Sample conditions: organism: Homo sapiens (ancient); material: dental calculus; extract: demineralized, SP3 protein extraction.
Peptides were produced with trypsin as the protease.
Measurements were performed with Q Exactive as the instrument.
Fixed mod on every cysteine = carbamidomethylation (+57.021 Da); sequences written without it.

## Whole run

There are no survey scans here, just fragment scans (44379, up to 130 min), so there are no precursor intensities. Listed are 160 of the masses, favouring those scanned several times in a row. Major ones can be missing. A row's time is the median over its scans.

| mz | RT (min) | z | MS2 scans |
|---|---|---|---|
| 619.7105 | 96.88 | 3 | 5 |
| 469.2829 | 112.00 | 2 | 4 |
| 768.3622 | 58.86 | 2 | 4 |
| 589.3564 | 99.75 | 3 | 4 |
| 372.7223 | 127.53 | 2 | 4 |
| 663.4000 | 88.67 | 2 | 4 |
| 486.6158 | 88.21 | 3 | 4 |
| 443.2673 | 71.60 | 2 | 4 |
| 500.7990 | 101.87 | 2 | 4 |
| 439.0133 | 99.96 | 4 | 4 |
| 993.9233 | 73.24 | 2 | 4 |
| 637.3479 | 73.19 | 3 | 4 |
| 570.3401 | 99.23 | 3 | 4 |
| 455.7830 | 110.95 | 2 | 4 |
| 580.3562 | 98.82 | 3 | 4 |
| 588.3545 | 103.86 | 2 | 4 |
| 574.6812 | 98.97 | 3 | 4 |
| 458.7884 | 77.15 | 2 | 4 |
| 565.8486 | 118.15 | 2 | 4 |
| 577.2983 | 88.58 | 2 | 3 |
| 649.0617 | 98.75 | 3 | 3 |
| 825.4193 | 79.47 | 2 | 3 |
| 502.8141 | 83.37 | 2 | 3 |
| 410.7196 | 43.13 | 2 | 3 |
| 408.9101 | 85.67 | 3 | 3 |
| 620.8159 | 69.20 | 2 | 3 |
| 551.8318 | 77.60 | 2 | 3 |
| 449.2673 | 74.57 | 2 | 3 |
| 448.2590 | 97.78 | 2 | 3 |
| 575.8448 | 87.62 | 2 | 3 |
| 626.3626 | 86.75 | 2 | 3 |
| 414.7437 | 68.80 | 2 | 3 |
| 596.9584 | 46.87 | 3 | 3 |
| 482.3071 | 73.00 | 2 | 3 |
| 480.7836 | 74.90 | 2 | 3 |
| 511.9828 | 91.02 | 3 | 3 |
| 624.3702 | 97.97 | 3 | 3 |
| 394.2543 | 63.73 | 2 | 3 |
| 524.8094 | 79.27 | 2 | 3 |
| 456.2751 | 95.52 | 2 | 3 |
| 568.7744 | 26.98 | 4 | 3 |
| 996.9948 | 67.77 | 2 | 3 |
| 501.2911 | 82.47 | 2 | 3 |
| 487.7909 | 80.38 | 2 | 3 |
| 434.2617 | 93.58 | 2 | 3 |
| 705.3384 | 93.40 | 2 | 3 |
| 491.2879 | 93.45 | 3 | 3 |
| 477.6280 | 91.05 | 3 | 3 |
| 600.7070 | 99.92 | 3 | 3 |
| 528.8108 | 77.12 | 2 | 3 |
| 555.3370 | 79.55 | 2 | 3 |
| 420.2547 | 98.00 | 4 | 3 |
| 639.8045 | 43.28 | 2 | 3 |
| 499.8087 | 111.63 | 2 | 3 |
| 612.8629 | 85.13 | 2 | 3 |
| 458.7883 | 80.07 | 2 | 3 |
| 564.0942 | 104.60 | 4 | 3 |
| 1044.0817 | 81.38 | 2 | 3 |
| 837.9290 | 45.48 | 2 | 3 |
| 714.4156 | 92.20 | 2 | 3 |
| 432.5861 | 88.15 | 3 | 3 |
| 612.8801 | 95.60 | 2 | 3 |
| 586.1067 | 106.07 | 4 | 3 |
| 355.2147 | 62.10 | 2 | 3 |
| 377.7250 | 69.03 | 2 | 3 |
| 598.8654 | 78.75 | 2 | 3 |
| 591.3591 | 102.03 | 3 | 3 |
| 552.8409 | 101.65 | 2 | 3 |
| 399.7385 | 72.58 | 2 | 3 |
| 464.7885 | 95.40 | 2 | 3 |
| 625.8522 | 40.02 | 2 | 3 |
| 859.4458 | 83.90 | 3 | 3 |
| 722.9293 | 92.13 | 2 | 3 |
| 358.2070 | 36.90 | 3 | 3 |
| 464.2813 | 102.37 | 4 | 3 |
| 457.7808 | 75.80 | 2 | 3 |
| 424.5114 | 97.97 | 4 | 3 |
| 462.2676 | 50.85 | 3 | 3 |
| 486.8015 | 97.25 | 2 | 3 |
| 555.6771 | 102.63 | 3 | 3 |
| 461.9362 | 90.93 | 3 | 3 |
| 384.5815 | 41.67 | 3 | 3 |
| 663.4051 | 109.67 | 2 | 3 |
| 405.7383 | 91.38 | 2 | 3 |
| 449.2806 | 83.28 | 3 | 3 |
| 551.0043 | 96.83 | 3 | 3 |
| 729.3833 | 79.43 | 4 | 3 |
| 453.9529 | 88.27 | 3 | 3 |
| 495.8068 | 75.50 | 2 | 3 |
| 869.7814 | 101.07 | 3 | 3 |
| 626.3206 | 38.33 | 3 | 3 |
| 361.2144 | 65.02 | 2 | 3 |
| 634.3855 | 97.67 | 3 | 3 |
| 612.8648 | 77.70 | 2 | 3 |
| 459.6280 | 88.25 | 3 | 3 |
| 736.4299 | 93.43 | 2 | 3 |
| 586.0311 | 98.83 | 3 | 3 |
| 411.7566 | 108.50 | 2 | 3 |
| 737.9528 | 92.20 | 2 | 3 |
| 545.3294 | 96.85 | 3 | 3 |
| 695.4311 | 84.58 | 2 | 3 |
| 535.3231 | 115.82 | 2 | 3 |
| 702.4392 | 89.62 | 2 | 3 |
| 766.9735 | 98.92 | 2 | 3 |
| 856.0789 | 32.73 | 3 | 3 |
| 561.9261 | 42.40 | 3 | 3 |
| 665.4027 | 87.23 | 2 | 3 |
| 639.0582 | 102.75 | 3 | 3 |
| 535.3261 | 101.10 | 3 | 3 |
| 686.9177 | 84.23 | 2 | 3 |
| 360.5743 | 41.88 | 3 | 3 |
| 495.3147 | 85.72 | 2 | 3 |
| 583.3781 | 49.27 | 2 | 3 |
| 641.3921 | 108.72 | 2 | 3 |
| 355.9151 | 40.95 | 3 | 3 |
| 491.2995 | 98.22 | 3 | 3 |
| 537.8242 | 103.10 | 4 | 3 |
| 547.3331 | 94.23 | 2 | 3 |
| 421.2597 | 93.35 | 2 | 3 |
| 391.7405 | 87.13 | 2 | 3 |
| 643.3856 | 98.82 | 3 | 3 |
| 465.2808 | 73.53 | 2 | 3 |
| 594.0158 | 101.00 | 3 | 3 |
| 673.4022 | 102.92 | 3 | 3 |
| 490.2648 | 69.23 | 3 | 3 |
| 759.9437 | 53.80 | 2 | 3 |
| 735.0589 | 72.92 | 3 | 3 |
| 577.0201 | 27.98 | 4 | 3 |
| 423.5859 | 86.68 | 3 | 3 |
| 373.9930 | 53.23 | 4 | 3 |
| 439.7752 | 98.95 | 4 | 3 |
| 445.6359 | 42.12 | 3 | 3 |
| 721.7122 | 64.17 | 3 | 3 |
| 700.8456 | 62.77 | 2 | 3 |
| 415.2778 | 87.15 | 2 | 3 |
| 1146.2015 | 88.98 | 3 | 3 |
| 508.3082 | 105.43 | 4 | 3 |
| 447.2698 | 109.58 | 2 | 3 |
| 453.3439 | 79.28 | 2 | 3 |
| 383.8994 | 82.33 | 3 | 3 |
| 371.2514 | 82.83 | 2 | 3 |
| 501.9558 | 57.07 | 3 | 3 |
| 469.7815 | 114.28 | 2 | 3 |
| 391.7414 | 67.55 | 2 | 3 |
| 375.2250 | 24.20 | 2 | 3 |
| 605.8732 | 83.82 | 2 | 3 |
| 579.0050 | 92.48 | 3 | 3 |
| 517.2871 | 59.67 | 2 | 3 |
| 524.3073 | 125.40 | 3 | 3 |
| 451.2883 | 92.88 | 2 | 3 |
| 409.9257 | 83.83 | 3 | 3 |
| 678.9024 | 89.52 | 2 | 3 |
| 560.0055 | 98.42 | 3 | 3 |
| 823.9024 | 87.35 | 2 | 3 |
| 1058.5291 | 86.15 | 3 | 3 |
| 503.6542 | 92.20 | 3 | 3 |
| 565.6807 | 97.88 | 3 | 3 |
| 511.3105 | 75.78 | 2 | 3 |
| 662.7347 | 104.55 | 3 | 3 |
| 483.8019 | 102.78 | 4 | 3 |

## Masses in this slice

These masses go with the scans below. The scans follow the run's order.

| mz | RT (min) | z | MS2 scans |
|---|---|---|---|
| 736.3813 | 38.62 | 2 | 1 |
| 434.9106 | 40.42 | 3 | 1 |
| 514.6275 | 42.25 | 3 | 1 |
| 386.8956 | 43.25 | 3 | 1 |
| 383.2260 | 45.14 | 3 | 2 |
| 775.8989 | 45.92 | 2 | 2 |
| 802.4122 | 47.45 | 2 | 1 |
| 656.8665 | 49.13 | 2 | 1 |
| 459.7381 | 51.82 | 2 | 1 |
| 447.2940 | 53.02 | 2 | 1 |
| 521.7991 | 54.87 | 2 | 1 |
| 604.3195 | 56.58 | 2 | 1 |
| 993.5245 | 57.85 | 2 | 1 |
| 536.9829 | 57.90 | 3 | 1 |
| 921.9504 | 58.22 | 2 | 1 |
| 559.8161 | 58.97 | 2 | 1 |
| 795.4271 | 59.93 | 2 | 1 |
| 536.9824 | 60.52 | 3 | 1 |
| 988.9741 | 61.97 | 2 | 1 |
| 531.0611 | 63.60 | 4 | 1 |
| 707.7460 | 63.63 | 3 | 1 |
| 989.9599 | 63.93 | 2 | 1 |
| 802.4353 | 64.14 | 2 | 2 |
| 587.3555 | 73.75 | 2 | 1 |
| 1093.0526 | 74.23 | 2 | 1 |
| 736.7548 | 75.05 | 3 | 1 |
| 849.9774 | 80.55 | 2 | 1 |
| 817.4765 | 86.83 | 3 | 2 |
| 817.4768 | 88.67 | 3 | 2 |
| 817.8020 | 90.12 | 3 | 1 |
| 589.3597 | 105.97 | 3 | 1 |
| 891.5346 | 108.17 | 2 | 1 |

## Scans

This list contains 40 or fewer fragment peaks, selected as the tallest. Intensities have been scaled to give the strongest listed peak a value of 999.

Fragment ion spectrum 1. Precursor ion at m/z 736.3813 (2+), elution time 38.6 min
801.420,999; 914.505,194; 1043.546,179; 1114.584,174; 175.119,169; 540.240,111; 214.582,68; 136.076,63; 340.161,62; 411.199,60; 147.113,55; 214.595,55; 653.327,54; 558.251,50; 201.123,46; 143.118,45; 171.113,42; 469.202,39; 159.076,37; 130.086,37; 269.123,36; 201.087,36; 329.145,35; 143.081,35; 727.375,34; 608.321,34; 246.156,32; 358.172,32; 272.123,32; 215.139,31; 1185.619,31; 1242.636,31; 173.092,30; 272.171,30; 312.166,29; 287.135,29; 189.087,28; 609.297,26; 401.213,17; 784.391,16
Peptide call: AGTGAAEIPSSAAAAAR 99%
Ion assignments: 801.420: y9 | 914.505: y10 | 1043.546: y11 | 1114.584: y12 | 175.119: y1 | 540.240: b7-18 | 340.161: b5-18 | 411.199: b6-18 | 653.327: b8-18 | 558.251: b7 | 159.076: int GT | 269.123: b4-18 | 201.087: int AE | 329.145: int GAAE | 143.081: int AA | 727.375: parent-18^2 | 246.156: y2 | 358.172: b5 | 272.123: int AAE | 1185.619: y13 | 1242.636: y14 | 173.092: int AE-28 | 287.135: b4 | 401.213: y9^2 | 784.391: y9-17

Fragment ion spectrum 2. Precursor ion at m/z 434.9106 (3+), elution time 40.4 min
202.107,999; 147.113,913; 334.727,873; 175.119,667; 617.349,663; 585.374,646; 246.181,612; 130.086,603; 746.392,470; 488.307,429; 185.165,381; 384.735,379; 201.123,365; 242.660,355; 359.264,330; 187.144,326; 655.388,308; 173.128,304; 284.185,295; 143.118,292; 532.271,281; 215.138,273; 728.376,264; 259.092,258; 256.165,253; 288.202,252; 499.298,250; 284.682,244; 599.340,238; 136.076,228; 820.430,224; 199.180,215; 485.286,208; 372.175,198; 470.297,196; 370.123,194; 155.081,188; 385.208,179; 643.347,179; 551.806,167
Peptide call: VKDLTEEELVK 99%
Ion assignments: 147.113: y1 | 617.349: y5 | 246.181: y2 | 130.086: y1-17 | 746.392: y6 | 488.307: y4 | 359.264: y3 | 728.376: y6-18 | 599.340: y5-18 | 372.175: int EEL | 470.297: y4-18

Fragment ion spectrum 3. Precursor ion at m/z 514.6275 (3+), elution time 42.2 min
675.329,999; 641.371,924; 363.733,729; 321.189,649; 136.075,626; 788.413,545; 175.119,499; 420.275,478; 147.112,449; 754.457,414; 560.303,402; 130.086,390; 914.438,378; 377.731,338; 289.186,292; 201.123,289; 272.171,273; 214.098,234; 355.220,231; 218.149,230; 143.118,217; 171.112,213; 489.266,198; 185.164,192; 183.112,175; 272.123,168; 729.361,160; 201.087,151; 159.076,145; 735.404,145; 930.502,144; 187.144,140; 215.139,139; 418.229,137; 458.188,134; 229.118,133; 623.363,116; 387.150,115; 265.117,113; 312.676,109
Peptide call: LRTGVAVGIN[Deamidated]GDVAAK 90%
Ion assignments: 675.329: y7 | 788.413: y8 | 147.112: y1 | 754.457: b8 | 560.303: y6 | 130.086: y1-17 | 377.731: b8^2 | 289.186: y3 | 201.123: y2-17 | 218.149: y2 | 272.123: int GDV | 387.150: int N[Deamidated]GDV

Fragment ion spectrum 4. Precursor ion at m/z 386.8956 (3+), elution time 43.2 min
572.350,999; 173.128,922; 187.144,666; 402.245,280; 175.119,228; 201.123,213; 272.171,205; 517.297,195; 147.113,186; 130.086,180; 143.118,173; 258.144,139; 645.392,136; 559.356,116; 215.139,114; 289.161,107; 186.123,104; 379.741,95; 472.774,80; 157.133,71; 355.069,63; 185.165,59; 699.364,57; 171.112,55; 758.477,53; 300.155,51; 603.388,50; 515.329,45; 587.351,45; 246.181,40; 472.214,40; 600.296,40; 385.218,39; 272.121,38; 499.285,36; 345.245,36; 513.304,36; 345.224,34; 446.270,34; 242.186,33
Peptide call: TLADLKGDVVK 99%
Ion assignments: 173.128: y3^2 | 187.144: a2 | 517.297: y5 | 147.113: y1 | 130.086: y1-17 | 645.392: y6 | 215.139: b2 | 186.123: int KG | 379.741: y7^2 | 472.774: y9^2 | 758.477: y7 | 300.155: int LAD | 246.181: y2 | 499.285: y5-18 | 345.245: y3 | 242.186: int LK

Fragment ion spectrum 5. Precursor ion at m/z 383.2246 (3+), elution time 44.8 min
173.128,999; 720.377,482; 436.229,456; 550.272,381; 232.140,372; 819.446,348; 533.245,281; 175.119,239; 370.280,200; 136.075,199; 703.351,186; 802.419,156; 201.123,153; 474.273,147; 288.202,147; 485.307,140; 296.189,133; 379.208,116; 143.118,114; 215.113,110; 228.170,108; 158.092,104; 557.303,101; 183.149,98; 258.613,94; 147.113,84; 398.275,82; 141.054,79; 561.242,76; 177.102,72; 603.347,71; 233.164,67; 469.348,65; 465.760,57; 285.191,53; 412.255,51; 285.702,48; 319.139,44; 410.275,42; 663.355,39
Peptide call: TVKVGINGFGR 99%
Ion assignments: 173.128: a2 | 720.377: y7 | 436.229: y4 | 550.272: y5 | 232.140: y2 | 819.446: y8 | 533.245: y5-17 | 175.119: y1 | 703.351: y7-17 | 802.419: y8-17 | 201.123: b2 | 474.273: y9^2 | 485.307: b5 | 379.208: y3 | 215.113: y2-17 | 228.170: int VK | 158.092: y1-17 | 398.275: int KVGI | 465.760: y9-17^2 | 285.191: int KVG | 319.139: int NGF | 410.275: b4-18 | 663.355: y6

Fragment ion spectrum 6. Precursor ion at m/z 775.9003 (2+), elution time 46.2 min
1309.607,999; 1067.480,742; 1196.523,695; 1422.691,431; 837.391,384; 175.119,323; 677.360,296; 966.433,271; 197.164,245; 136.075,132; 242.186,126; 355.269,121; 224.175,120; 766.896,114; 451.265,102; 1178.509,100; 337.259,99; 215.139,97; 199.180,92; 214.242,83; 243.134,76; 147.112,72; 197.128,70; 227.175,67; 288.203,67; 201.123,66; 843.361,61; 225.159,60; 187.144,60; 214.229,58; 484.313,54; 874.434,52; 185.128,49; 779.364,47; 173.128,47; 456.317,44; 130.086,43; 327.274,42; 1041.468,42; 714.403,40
Peptide call: KILEENM[Oxidation]KLECK 99%
Ion assignments: 1309.607: y10 | 1067.480: y8 | 1196.523: y9 | 1422.691: y11 | 677.360: y5 | 242.186: b2 | 355.269: b3 | 224.175: b2-18 | 766.896: parent-18^2 | 1178.509: y9-18 | 337.259: b3-18 | 215.139: int LE-28 | 199.180: int IL-28 | 243.134: int LE | 147.112: y1 | 227.175: int IL | 225.159: b2-17 | 484.313: b4 | 874.434: b7 | 456.317: a4 | 130.086: y1-17 | 327.274: a3

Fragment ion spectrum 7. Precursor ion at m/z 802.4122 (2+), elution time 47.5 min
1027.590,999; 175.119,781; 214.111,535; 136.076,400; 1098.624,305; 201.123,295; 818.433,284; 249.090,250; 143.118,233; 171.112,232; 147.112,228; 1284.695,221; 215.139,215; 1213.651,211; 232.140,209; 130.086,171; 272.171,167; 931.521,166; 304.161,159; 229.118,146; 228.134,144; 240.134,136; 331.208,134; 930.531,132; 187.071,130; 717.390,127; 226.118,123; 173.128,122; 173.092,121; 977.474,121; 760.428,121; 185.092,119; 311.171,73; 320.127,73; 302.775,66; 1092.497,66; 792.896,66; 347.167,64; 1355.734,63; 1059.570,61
Peptide call: M[Oxidation]TAADAPGILTTQAAR 99%
Ion assignments: 1027.590: y10 | 175.119: y1 | 1098.624: y11 | 249.090: b2 | 1284.695: y13 | 1213.651: y12 | 930.531: y9 | 226.118: int APG | 760.428: y7 | 185.092: b2-64 | 320.127: b3 | 1355.734: y14

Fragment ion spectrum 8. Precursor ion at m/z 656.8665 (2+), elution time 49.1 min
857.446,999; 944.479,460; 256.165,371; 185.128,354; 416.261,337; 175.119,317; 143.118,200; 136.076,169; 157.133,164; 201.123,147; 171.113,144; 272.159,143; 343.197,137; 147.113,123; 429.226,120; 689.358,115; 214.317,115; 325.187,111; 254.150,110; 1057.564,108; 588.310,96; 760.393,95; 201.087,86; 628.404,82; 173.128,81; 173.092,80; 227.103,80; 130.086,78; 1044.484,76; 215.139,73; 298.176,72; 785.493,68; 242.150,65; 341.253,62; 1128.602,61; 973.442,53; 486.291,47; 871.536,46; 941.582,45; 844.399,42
Peptide call: LAALSPATGN[Deamidated]GALR 98%
Ion assignments: 857.446: y9 | 944.479: y10 | 256.165: b3 | 185.128: b2 | 416.261: y4 | 175.119: y1 | 157.133: a2 | 201.123: int LS | 272.159: int ALS | 343.197: int AALS | 429.226: y9^2 | 689.358: y7 | 254.150: int ALS-18 | 1057.564: y11 | 588.310: y6 | 760.393: y8 | 173.128: int LS-28 | 173.092: int AT | 298.176: int LSP | 242.150: int GAL | 1128.602: y12

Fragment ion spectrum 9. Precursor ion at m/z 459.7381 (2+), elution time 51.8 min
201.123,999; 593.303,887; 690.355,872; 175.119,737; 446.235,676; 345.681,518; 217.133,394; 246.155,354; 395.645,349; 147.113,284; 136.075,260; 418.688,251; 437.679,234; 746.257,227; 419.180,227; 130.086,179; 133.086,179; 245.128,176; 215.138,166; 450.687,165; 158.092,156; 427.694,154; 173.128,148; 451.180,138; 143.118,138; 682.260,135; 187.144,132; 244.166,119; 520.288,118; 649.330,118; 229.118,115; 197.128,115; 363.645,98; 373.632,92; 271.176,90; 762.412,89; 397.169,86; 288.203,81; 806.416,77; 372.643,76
Peptide call: DLPFAQ[Deamidated]AR 98%
Ion assignments: 201.123: a2 | 593.303: y5 | 690.355: y6 | 175.119: y1 | 446.235: y4 | 345.681: y6^2 | 217.133: int PF-28 | 246.155: y2 | 245.128: int PF | 158.092: y1-17 | 229.118: b2

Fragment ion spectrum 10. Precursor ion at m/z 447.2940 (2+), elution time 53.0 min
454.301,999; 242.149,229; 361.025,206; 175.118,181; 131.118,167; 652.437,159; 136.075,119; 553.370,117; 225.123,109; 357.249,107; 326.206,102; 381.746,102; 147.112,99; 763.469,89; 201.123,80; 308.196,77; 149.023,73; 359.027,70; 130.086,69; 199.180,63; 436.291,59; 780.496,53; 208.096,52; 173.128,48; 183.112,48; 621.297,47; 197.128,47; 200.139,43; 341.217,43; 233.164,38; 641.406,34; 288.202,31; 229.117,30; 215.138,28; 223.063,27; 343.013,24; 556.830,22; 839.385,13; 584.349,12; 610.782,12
Peptide call: IQVVPPIK 99%
Ion assignments: 454.301: y4 | 242.149: b2 | 652.437: y6 | 553.370: y5 | 225.123: b2-17 | 357.249: y3 | 147.112: y1 | 763.469: y7-17 | 308.196: int PPI | 130.086: y1-17 | 436.291: y4-18 | 780.496: y7 | 197.128: int VP | 341.217: b3

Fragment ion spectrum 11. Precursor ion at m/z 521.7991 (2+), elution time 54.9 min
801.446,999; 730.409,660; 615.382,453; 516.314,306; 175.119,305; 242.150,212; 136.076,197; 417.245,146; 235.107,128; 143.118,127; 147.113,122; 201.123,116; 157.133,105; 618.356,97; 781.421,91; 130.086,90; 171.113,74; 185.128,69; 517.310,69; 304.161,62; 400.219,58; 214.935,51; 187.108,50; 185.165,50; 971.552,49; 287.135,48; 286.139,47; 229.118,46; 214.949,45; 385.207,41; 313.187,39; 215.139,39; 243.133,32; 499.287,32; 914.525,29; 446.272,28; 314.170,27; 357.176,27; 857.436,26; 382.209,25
Peptide call: AGIADVVIER 99%
Ion assignments: 801.446: y7 | 730.409: y6 | 615.382: y5 | 516.314: y4 | 175.119: y1 | 242.150: b3 | 417.245: y3 | 143.118: int GI-28 | 157.133: int IA-28 | 171.113: int GI | 185.128: int IA | 304.161: y2 | 400.219: y3-17 | 971.552: y9 | 287.135: y2-17 | 286.139: int ADV | 385.207: int ADVV | 313.187: b4 | 215.139: int IE-28 | 243.133: int IE | 499.287: y4-17 | 914.525: y8 | 314.170: int DVV | 357.176: int GIAD

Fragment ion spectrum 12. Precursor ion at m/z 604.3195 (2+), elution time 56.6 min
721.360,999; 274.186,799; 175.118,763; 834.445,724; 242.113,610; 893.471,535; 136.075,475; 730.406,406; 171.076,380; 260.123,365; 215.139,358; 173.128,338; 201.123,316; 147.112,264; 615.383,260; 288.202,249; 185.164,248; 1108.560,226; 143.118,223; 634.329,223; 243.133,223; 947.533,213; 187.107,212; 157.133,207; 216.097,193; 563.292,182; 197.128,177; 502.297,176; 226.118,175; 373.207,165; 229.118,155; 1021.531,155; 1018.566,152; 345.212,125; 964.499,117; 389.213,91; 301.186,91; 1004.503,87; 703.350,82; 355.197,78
Peptide call: VSQYDIIN[Deamidated]VR 99%
Ion assignments: 274.186: y2 | 175.118: y1 | 893.471: y7 | 136.075: immonium Y | 730.406: y6 | 615.383: y5 | 1108.560: y9 | 187.107: b2 | 502.297: y4 | 1021.531: y8 | 389.213: y3 | 1004.503: y8-17

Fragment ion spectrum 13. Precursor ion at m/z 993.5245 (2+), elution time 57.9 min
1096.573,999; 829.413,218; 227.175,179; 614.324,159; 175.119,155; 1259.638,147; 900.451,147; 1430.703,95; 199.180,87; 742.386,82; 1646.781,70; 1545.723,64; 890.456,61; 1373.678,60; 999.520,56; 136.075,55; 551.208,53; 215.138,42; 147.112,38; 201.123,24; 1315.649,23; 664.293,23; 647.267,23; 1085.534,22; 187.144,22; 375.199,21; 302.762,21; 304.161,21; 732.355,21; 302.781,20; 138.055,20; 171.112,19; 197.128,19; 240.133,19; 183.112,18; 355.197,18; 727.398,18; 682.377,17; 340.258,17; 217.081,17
Peptide call: ILITDGNYPVASGAPAAAER 99%
Ion assignments: 1096.573: y12 | 829.413: y9 | 227.175: b2 | 614.324: y6 | 175.119: y1 | 1259.638: y13 | 900.451: y10 | 1430.703: y15 | 199.180: a2 | 742.386: y8 | 1646.781: y17 | 1545.723: y16 | 890.456: b8 | 1373.678: y14 | 999.520: y11 | 136.075: immonium Y | 215.138: int IT | 187.144: int IT-28 | 375.199: y3 | 304.161: y2 | 171.112: int VA | 197.128: int PV | 240.133: int APA | 355.197: int PVAS | 727.398: b7 | 340.258: b3 | 217.081: int TD

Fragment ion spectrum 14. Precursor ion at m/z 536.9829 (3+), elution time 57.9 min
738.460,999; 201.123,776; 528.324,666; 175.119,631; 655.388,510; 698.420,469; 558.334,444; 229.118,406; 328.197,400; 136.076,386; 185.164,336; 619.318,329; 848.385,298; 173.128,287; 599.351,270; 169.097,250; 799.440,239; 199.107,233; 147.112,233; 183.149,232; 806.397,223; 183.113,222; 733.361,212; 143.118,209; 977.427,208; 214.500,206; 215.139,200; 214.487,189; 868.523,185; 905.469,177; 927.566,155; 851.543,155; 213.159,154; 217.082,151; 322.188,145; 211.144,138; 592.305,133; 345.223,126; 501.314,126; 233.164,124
Peptide call: EVIVTDTLPIPAGKR 90%
Ion assignments: 738.460: y7 | 201.123: a2 | 528.324: y5 | 175.119: y1 | 229.118: b2 | 851.543: y8

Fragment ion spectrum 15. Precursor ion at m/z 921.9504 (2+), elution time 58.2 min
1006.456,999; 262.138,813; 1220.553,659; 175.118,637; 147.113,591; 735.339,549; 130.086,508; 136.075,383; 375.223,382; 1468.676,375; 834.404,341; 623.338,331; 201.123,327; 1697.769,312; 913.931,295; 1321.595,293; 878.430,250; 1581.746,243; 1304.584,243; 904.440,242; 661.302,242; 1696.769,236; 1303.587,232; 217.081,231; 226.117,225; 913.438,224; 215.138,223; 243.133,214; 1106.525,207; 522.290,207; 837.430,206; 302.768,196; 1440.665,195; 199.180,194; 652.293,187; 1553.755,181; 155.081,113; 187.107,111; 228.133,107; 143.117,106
Peptide call: RGATGYEVGDVDTFIDK 99%
Ion assignments: 1006.456: b10 | 262.138: y2 | 1220.553: b12 | 147.113: y1 | 735.339: b7 | 130.086: y1-17 | 136.075: immonium Y | 375.223: y3 | 1468.676: b14 | 834.404: b8 | 623.338: y5 | 1697.769: b16 M+1 | 1321.595: b13 | 1581.746: b15 | 1304.584: b13-18 M+1 | 661.302: b13^2 | 1696.769: b16 | 1303.587: b13-18 | 217.081: int DT | 913.438: parent-17^2 | 522.290: y4 | 837.430: y7 | 1440.665: a14 | 652.293: b13-18^2 | 1553.755: a15

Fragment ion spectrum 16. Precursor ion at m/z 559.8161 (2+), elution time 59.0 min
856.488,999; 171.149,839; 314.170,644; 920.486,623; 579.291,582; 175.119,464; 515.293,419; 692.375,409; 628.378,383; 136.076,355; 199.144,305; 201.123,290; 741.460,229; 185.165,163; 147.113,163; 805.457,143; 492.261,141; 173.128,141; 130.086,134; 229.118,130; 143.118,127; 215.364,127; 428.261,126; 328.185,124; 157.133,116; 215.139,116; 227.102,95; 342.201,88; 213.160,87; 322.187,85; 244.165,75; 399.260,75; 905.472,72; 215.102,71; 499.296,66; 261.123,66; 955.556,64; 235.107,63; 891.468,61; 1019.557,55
Peptide call: VVDLLSAM[Oxidation]VR 99%
Ion assignments: 856.488: y8-64 | 171.149: a2 | 314.170: b3 | 920.486: y8 | 579.291: y5 | 175.119: y1 | 515.293: y5-64 | 692.375: y6 | 628.378: y6-64 | 199.144: b2 | 201.123: int LS | 741.460: y7-64 | 805.457: y7 | 492.261: y4 | 173.128: int LS-28 | 229.118: int DL | 428.261: y4-64 | 328.185: int VDL | 342.201: int DLL | 215.102: int VD | 955.556: y9-64 | 1019.557: y9

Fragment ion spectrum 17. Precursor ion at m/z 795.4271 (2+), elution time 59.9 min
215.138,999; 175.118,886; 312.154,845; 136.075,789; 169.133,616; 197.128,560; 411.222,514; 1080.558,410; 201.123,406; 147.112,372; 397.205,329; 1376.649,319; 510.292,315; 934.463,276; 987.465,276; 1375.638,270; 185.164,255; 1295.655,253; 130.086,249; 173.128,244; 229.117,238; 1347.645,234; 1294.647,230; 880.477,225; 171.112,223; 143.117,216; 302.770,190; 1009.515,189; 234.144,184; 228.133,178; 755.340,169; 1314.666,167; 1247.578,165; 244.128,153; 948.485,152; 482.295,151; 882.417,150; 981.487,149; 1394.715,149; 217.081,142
Peptide call: VPVDVAEGDVVIYSK 99%
Ion assignments: 312.154: int PVD | 136.075: immonium Y | 169.133: a2 | 197.128: b2 | 411.222: b4 | 1080.558: b11 | 147.112: y1 | 397.205: y3 | 510.292: b5 | 1295.655: y12 M+1 | 130.086: y1-17 | 1294.647: y12 | 880.477: y8 | 171.112: int VA | 143.117: int VA-28 | 1009.515: y9 | 234.144: y2 | 482.295: a5 | 882.417: b9 | 981.487: b10

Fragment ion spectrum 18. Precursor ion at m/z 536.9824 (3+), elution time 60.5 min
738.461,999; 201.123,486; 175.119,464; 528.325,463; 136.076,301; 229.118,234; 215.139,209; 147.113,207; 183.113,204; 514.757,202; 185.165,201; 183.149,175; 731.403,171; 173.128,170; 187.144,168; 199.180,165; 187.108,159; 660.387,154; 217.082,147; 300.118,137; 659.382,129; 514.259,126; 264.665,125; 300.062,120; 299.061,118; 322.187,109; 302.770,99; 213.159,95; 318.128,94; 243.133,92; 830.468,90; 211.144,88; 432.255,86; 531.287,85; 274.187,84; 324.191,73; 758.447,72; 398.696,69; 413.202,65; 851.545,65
Same precursor as scan 14, but 3 min later. Shared peaks include that scan's b2, y1, y5, y7 and y8.
Peptide call: EVIVTDTLPIPAGKR 90%
Ion assignments: 738.461: y7 | 201.123: a2 | 175.119: y1 | 528.325: y5 | 229.118: b2 | 300.118: int TDT-18 | 264.665: y5^2 | 318.128: int TDT | 324.191: b3-18 | 851.545: y8

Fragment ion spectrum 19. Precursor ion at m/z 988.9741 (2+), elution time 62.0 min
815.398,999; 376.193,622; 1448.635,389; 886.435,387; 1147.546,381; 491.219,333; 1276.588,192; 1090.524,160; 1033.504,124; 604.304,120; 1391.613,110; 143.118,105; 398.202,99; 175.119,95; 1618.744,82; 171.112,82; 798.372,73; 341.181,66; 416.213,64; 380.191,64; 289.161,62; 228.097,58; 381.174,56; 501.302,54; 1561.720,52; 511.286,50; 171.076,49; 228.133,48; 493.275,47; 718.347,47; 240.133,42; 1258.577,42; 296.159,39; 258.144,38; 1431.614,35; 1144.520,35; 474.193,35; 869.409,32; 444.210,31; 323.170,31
Peptide call: GLSTGLGDEGGFAPNLDSNR 99%
Ion assignments: 815.398: y7 | 376.193: y3 | 1448.635: y14 | 886.435: y8 | 1147.546: y11 | 491.219: y4 | 1276.588: y12 | 1090.524: y10 | 1033.504: y9 | 604.304: y5 | 1391.613: y13 | 143.118: a2 | 398.202: b5-18 | 175.119: y1 | 1618.744: y16 | 171.112: b2 | 798.372: y7-17 | 341.181: b4-18 | 416.213: b5 | 289.161: y2 | 1561.720: y15 | 511.286: b6-18 | 228.133: int NL | 718.347: y6 | 240.133: b3-18 | 1258.577: y12-18 | 258.144: b3 | 1431.614: y14-17 | 1144.520: b13-18 | 474.193: y4-17

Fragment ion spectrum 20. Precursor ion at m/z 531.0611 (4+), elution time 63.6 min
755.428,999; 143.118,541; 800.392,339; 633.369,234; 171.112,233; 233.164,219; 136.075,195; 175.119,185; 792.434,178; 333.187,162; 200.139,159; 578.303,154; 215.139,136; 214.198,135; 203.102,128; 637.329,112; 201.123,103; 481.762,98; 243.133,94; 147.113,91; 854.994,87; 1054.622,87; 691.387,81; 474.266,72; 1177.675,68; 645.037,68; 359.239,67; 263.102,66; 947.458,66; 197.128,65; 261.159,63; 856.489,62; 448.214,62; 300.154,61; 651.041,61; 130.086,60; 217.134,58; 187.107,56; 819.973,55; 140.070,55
Peptide call: AVELAKPFPGVRPIVVDASR 90%
Ion assignments: 755.428: y14^2 | 143.118: a2 | 633.369: b12^2 | 171.112: b2 | 175.119: y1 | 333.187: y3 | 200.139: int AK | 215.139: int EL-28 | 243.133: int EL | 854.994: y16^2 | 856.489: b8 | 448.214: y4 | 300.154: b3 | 651.041: y18^3

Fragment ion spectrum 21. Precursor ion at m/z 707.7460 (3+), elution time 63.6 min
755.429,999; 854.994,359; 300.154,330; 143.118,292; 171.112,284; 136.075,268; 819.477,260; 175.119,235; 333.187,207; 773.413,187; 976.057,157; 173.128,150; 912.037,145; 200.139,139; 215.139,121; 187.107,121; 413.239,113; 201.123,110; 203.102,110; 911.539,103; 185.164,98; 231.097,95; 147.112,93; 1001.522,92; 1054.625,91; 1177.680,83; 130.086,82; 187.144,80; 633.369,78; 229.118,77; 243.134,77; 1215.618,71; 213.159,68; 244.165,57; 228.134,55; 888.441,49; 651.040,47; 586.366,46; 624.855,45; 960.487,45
Same neutral mass as scan 20, at another charge and at about the same time. Shared peaks include scan 20's b2, b3, b12^2, y1, y3, y14^2, y16^2 and y18^3.
Peptide call: AVELAKPFPGVRPIVVDASR 90%
Ion assignments: 755.429: y14^2 | 854.994: y16^2 | 300.154: b3 | 143.118: a2 | 171.112: b2 | 819.477: y15^2 | 175.119: y1 | 333.187: y3 | 976.057: y18^2 | 912.037: y17^2 M+1 | 200.139: int AK | 215.139: int EL-28 | 413.239: b4 | 201.123: int VE-28 | 911.539: y17^2 | 185.164: int IV-28 | 633.369: b12^2 | 229.118: int VE | 243.134: int EL | 213.159: int IV | 651.040: y18^3 | 624.855: b12-17^2

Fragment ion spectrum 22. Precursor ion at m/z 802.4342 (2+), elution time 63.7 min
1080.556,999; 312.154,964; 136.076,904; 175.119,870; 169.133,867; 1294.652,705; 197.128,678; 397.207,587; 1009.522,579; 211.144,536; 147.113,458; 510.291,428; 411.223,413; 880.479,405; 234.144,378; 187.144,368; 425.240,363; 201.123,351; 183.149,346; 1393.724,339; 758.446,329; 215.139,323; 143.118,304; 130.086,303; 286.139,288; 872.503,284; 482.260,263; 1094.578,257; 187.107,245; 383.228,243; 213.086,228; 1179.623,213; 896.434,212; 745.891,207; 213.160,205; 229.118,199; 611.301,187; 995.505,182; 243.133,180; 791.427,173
Peptide call: unassigned

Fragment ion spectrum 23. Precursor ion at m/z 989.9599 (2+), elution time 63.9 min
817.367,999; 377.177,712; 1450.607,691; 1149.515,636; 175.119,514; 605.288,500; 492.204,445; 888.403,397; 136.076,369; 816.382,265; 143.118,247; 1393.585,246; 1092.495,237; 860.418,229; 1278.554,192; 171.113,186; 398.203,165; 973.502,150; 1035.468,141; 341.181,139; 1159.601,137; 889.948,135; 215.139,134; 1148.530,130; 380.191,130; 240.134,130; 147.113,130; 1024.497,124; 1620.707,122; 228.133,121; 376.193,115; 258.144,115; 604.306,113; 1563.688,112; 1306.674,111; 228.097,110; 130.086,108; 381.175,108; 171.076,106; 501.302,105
Relative to scan 19, this peptide measures about 1.97 Da heavier. Shared peaks include scan 19's b2, b3 and y1. Moved by the same mass: scan 19's y7 to 817.367, y8 to 888.403, y9 to 1035.468, y10 to 1092.495, y11 to 1149.515.
Peptide call: GLSTGLGDEGGFAPN[Deamidated]LDSN[Deamidated]R 98%
Ion assignments: 817.367: y7 | 377.177: y3 | 1450.607: y14 | 1149.515: y11 | 175.119: y1 | 605.288: y5 | 492.204: y4 | 888.403: y8 | 143.118: a2 | 1393.585: y13 | 1092.495: y10 | 1278.554: y12 | 171.113: b2 | 398.203: b5-18 | 1035.468: y9 | 341.181: b4-18 | 240.134: b3-18 | 1620.707: y16 | 228.133: int GLG | 258.144: b3 | 1563.688: y15

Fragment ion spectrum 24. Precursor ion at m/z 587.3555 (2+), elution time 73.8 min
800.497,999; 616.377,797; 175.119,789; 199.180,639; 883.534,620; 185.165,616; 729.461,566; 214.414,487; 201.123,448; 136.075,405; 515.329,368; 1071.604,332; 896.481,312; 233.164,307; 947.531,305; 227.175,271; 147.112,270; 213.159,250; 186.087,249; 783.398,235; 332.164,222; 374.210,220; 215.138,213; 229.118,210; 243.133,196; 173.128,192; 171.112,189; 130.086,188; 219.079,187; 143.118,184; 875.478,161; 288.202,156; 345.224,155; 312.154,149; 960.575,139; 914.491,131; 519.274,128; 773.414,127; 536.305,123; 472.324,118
Peptide call: LLM[Oxidation]ALTGLGIR 99%
Ion assignments: 800.497: y8 | 616.377: y6 | 175.119: y1 | 199.180: a2 | 883.534: y9-64 | 729.461: y7 | 515.329: y5 | 947.531: y9 | 227.175: b2 | 332.164: int LM[Oxidation]A | 374.210: b3 | 215.138: int LT | 171.112: int GL | 219.079: int M[Oxidation]A | 143.118: int GL-28 | 288.202: y2 | 345.224: y3

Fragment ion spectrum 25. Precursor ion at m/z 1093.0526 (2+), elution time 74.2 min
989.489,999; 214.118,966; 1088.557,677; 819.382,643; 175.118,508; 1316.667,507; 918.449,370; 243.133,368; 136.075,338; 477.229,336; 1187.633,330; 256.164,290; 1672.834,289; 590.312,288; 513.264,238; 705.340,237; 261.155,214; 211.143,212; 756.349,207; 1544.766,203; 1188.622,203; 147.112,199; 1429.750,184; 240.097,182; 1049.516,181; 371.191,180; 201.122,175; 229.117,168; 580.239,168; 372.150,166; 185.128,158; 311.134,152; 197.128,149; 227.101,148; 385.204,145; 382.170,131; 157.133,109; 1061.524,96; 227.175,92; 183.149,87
Peptide call: AALEQGADIEVVAVNDLTDNK 99%
Ion assignments: 989.489: y9 | 214.118: int VN | 1088.557: y10 | 819.382: y7 | 1316.667: y12 | 918.449: y8 | 243.133: int LE | 477.229: y4 | 1187.633: y11 | 256.164: b3 | 1672.834: y16 | 590.312: y5 | 513.264: b5 | 705.340: y6 | 261.155: y2 | 756.349: b8 | 1544.766: y14 | 147.112: y1 | 1429.750: y13 | 371.191: int LEQ | 201.122: int DI-28 | 229.117: int DI | 372.150: int QGAD | 185.128: int AL | 385.204: b4 | 157.133: int AL-28

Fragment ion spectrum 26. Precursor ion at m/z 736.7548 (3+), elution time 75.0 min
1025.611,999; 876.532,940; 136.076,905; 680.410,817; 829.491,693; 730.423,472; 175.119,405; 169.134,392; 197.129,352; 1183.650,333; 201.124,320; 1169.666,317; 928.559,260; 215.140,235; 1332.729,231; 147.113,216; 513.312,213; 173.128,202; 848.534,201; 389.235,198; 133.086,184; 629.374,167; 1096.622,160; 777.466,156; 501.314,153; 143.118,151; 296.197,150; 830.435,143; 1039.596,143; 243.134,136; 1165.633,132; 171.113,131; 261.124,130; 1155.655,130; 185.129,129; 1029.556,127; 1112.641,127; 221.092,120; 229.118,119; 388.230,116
Peptide call: RPLVVDPVYGSPVVTQLVNR 99%
Ion assignments: 1025.611: y9 | 876.532: b8 | 136.076: immonium Y | 680.410: b6 | 829.491: y7 | 730.423: y6 | 175.119: y1 | 169.134: int PV-28 | 197.129: int PV | 1183.650: b11 | 201.124: int VT | 1169.666: y11 | 928.559: y8 | 1332.729: y12 | 513.312: y9^2 | 173.128: int VT-28 | 848.534: a8 | 389.235: b7^2 | 629.374: y5 | 1096.622: b10 | 777.466: b7 | 501.314: y4 | 296.197: int PVV | 1039.596: b9 | 1165.633: b11-18 | 1155.655: a11 | 1112.641: y10 | 221.092: int YG | 388.230: y3

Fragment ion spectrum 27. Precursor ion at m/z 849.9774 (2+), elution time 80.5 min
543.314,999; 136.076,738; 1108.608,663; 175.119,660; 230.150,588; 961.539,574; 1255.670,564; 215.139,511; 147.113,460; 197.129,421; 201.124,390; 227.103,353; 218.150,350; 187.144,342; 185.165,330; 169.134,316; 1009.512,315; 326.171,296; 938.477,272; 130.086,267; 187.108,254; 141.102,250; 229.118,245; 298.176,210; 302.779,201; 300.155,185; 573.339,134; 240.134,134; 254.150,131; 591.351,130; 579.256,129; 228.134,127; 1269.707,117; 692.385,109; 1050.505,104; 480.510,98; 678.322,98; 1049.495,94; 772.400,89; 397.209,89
Peptide call: LTTKFFGTFLPEVAK 99%
Ion assignments: 543.314: y5 | 1108.608: y10 | 230.150: int TK | 961.539: y9 | 1255.670: y11 | 215.139: b2 | 147.113: y1 | 197.129: b2-18 | 201.124: y2-17 | 227.103: int PE | 218.150: y2 | 187.144: a2 | 326.171: int PEV | 130.086: y1-17 | 229.118: int EV | 298.176: b3-18 | 300.155: int EVA | 573.339: b5-18 | 591.351: b5 | 692.385: y12^2 | 397.209: int PEVA

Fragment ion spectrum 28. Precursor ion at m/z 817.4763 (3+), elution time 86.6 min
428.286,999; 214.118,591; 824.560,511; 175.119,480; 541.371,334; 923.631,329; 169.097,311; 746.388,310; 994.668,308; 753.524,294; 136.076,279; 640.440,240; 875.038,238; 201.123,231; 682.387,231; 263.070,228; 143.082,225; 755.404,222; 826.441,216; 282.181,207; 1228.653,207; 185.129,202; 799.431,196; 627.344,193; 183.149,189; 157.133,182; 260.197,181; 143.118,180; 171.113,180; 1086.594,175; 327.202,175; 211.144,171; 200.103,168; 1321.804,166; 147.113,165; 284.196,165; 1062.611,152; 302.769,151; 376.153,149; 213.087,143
Peptide call: AAALN[Deamidated]M[Oxidation]IPTKTGAAQAVALVLPALK 90%
Ion assignments: 428.286: y4 | 214.118: b3 | 824.560: y8 | 541.371: y5 | 923.631: y9 | 169.097: int PA | 994.668: y10 | 753.524: y7 | 640.440: y6 | 875.038: y18^2 | 263.070: int N[Deamidated]M[Oxidation] | 143.082: b2 | 282.181: int LPA | 185.129: int AL | 183.149: int IP-28 | 157.133: int AL-28 | 260.197: y2 | 143.118: int AV-28 | 171.113: int AV | 327.202: b4 | 211.144: int IP | 200.103: int AQ | 147.113: y1 | 284.196: int VAL | 1062.611: y21^2 | 376.153: int LN[Deamidated]M[Oxidation]

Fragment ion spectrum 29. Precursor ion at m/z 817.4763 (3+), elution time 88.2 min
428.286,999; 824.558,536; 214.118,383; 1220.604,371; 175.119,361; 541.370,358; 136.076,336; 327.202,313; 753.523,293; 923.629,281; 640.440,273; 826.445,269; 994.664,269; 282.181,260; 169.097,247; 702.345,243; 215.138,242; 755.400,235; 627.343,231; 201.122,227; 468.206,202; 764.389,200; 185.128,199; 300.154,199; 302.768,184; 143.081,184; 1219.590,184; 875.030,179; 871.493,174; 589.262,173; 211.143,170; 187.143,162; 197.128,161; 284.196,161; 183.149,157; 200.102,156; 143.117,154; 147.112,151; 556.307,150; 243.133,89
Same precursor as scan 28, but 2 min later. Recurring here: that scan's y4, y5, y6, y7, y8, y9, y10 and y18^2.
Peptide call: AAALN[Deamidated]M[Oxidation]IPTKTGAAQAVALVLPALK 98%
Ion assignments: 428.286: y4 | 824.558: y8 | 214.118: b3 | 541.370: y5 | 327.202: b4 | 753.523: y7 | 923.629: y9 | 640.440: y6 | 994.664: y10 | 282.181: int LPA | 169.097: int PA | 702.345: b7 | 764.389: b16^2 | 185.128: int AL | 300.154: int ALN[Deamidated] | 143.081: b2 | 875.030: y18^2 | 589.262: b6 | 211.143: int IP | 284.196: int VAL | 183.149: int IP-28 | 200.102: int AQ | 147.112: y1 | 556.307: int PTKTGA

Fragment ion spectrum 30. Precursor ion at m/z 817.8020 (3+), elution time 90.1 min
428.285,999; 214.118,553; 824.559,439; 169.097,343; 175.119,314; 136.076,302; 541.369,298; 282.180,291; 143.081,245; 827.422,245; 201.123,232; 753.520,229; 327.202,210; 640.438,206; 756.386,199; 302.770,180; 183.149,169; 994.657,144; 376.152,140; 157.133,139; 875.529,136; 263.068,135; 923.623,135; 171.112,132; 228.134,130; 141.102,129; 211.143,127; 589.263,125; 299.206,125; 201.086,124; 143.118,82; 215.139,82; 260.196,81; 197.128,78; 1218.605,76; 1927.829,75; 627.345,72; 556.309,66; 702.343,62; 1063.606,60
Compared with scan 28, this peptide measures about 0.98 Da heavier. The peaks in common include that scan's y2, y4, y5, y6, y7, y8, y9 and y10. Shifted by that mass, divided by the ion's charge: that scan's y18^2 to 875.529.
Peptide call: AAALN[Deamidated]M[Oxidation]IPTKTGAAQ[Deamidated]AVALVLPALK 98%
Ion assignments: 428.285: y4 | 214.118: b3 | 824.559: y8 | 169.097: int PA | 541.369: y5 | 282.180: int LPA | 143.081: b2 | 753.520: y7 | 327.202: b4 | 640.438: y6 | 183.149: int IP-28 | 994.657: y10 | 376.152: int LN[Deamidated]M[Oxidation] | 875.529: y18^2 | 263.068: int N[Deamidated]M[Oxidation] | 923.623: y9 | 171.112: int AV | 141.102: int PA-28 | 211.143: int IP | 589.263: b6 | 299.206: a4 | 201.086: int AQ[Deamidated] | 143.118: int AV-28 | 260.196: y2 | 556.309: int PTKTGA | 702.343: b7

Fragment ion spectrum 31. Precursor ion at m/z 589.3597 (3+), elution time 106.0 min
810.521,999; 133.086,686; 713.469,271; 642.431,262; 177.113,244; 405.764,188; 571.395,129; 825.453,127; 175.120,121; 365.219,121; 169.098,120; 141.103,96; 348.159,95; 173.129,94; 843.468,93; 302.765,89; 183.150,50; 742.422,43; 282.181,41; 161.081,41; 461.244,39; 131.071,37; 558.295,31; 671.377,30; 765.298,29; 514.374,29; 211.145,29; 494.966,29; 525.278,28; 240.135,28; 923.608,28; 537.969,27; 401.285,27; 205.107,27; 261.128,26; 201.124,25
Peptide call: SLM[Oxidation]LPIATLPAAGLLLR 99%
Ion assignments: 810.521: y8 | 713.469: y7 | 642.431: y6 | 405.764: y8^2 | 571.395: y5 | 825.453: b8-18 | 175.120: y1 | 169.098: int PA | 141.103: int PA-28 | 348.159: b3 | 173.129: a2 | 843.468: b8 | 183.150: int LP-28 | 742.422: b7 | 282.181: int PIA | 461.244: b4 | 558.295: b5 | 671.377: b6 | 514.374: y4 | 211.145: int LP | 240.135: int PAA | 923.608: y9 | 401.285: y3 | 261.128: int LM[Oxidation] | 201.124: b2

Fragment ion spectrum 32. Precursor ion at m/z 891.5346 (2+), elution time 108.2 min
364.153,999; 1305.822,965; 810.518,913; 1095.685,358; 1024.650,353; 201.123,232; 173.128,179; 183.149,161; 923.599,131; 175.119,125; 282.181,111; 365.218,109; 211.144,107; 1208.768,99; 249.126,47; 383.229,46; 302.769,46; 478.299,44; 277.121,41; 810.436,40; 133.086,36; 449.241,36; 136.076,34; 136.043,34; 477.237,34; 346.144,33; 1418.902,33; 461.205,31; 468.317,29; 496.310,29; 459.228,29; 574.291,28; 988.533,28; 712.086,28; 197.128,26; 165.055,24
Against scan 31, this peptide measures about 16.00 Da heavier. Shared peaks include scan 31's b2, y1, y8 and y9. Shifted by that mass: that scan's b3 to 364.153, b4 to 477.237, b5 to 574.291.
Peptide call: SLM[Dioxidation]LPIATLPAAGLLLR 90%
Ion assignments: 364.153: b3 | 1305.822: y13 | 810.518: y8 | 1095.685: y11 | 1024.650: y10 | 201.123: b2 | 173.128: a2 | 183.149: int LP-28 | 923.599: y9 | 175.119: y1 | 282.181: int PIA | 211.144: int LP | 1208.768: y12 | 249.126: int LM[Dioxidation]-28 | 383.229: int PIAT | 277.121: int LM[Dioxidation] | 449.241: a4 | 477.237: b4 | 346.144: b3-18 | 1418.902: y14 | 496.310: int PIATL | 459.228: b4-18 | 574.291: b5

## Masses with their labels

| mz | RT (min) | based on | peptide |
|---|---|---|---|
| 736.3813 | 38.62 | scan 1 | AGTGAAEIPSSAAAAAR |
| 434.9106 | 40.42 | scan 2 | VKDLTEEELVK |
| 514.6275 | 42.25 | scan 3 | LRTGVAVGIN[Deamidated]GDVAAK |
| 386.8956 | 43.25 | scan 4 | TLADLKGDVVK |
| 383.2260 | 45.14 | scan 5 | TVKVGINGFGR |
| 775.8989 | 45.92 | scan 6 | KILEENM[Oxidation]KLECK |
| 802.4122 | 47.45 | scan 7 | M[Oxidation]TAADAPGILTTQAAR |
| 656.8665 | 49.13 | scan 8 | LAALSPATGN[Deamidated]GALR |
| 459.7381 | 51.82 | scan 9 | DLPFAQ[Deamidated]AR |
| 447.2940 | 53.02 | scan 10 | IQVVPPIK |
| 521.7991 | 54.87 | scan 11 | AGIADVVIER |
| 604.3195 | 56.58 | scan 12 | VSQYDIIN[Deamidated]VR |
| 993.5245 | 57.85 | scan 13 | ILITDGNYPVASGAPAAAER |
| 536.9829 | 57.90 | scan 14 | EVIVTDTLPIPAGKR |
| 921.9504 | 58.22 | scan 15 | RGATGYEVGDVDTFIDK |
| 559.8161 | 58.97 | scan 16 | VVDLLSAM[Oxidation]VR |
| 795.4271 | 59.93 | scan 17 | VPVDVAEGDVVIYSK |
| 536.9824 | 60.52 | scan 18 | EVIVTDTLPIPAGKR |
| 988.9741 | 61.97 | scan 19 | GLSTGLGDEGGFAPNLDSNR |
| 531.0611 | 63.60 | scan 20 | AVELAKPFPGVRPIVVDASR |
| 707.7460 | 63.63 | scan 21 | AVELAKPFPGVRPIVVDASR |
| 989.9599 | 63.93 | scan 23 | GLSTGLGDEGGFAPN[Deamidated]LDSN[Deamidated]R |
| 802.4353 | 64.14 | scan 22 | unknown |
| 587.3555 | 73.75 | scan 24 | LLM[Oxidation]ALTGLGIR |
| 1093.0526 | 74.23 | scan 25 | AALEQGADIEVVAVNDLTDNK |
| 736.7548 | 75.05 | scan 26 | RPLVVDPVYGSPVVTQLVNR |
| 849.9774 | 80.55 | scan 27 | LTTKFFGTFLPEVAK |
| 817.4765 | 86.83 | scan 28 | AAALN[Deamidated]M[Oxidation]IPTKTGAAQAVALVLPALK |
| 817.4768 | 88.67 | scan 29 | AAALN[Deamidated]M[Oxidation]IPTKTGAAQAVALVLPALK |
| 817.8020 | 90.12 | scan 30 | AAALN[Deamidated]M[Oxidation]IPTKTGAAQ[Deamidated]AVALVLPALK |
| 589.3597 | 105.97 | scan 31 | SLM[Oxidation]LPIATLPAAGLLLR |
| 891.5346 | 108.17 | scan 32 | SLM[Dioxidation]LPIATLPAAGLLLR |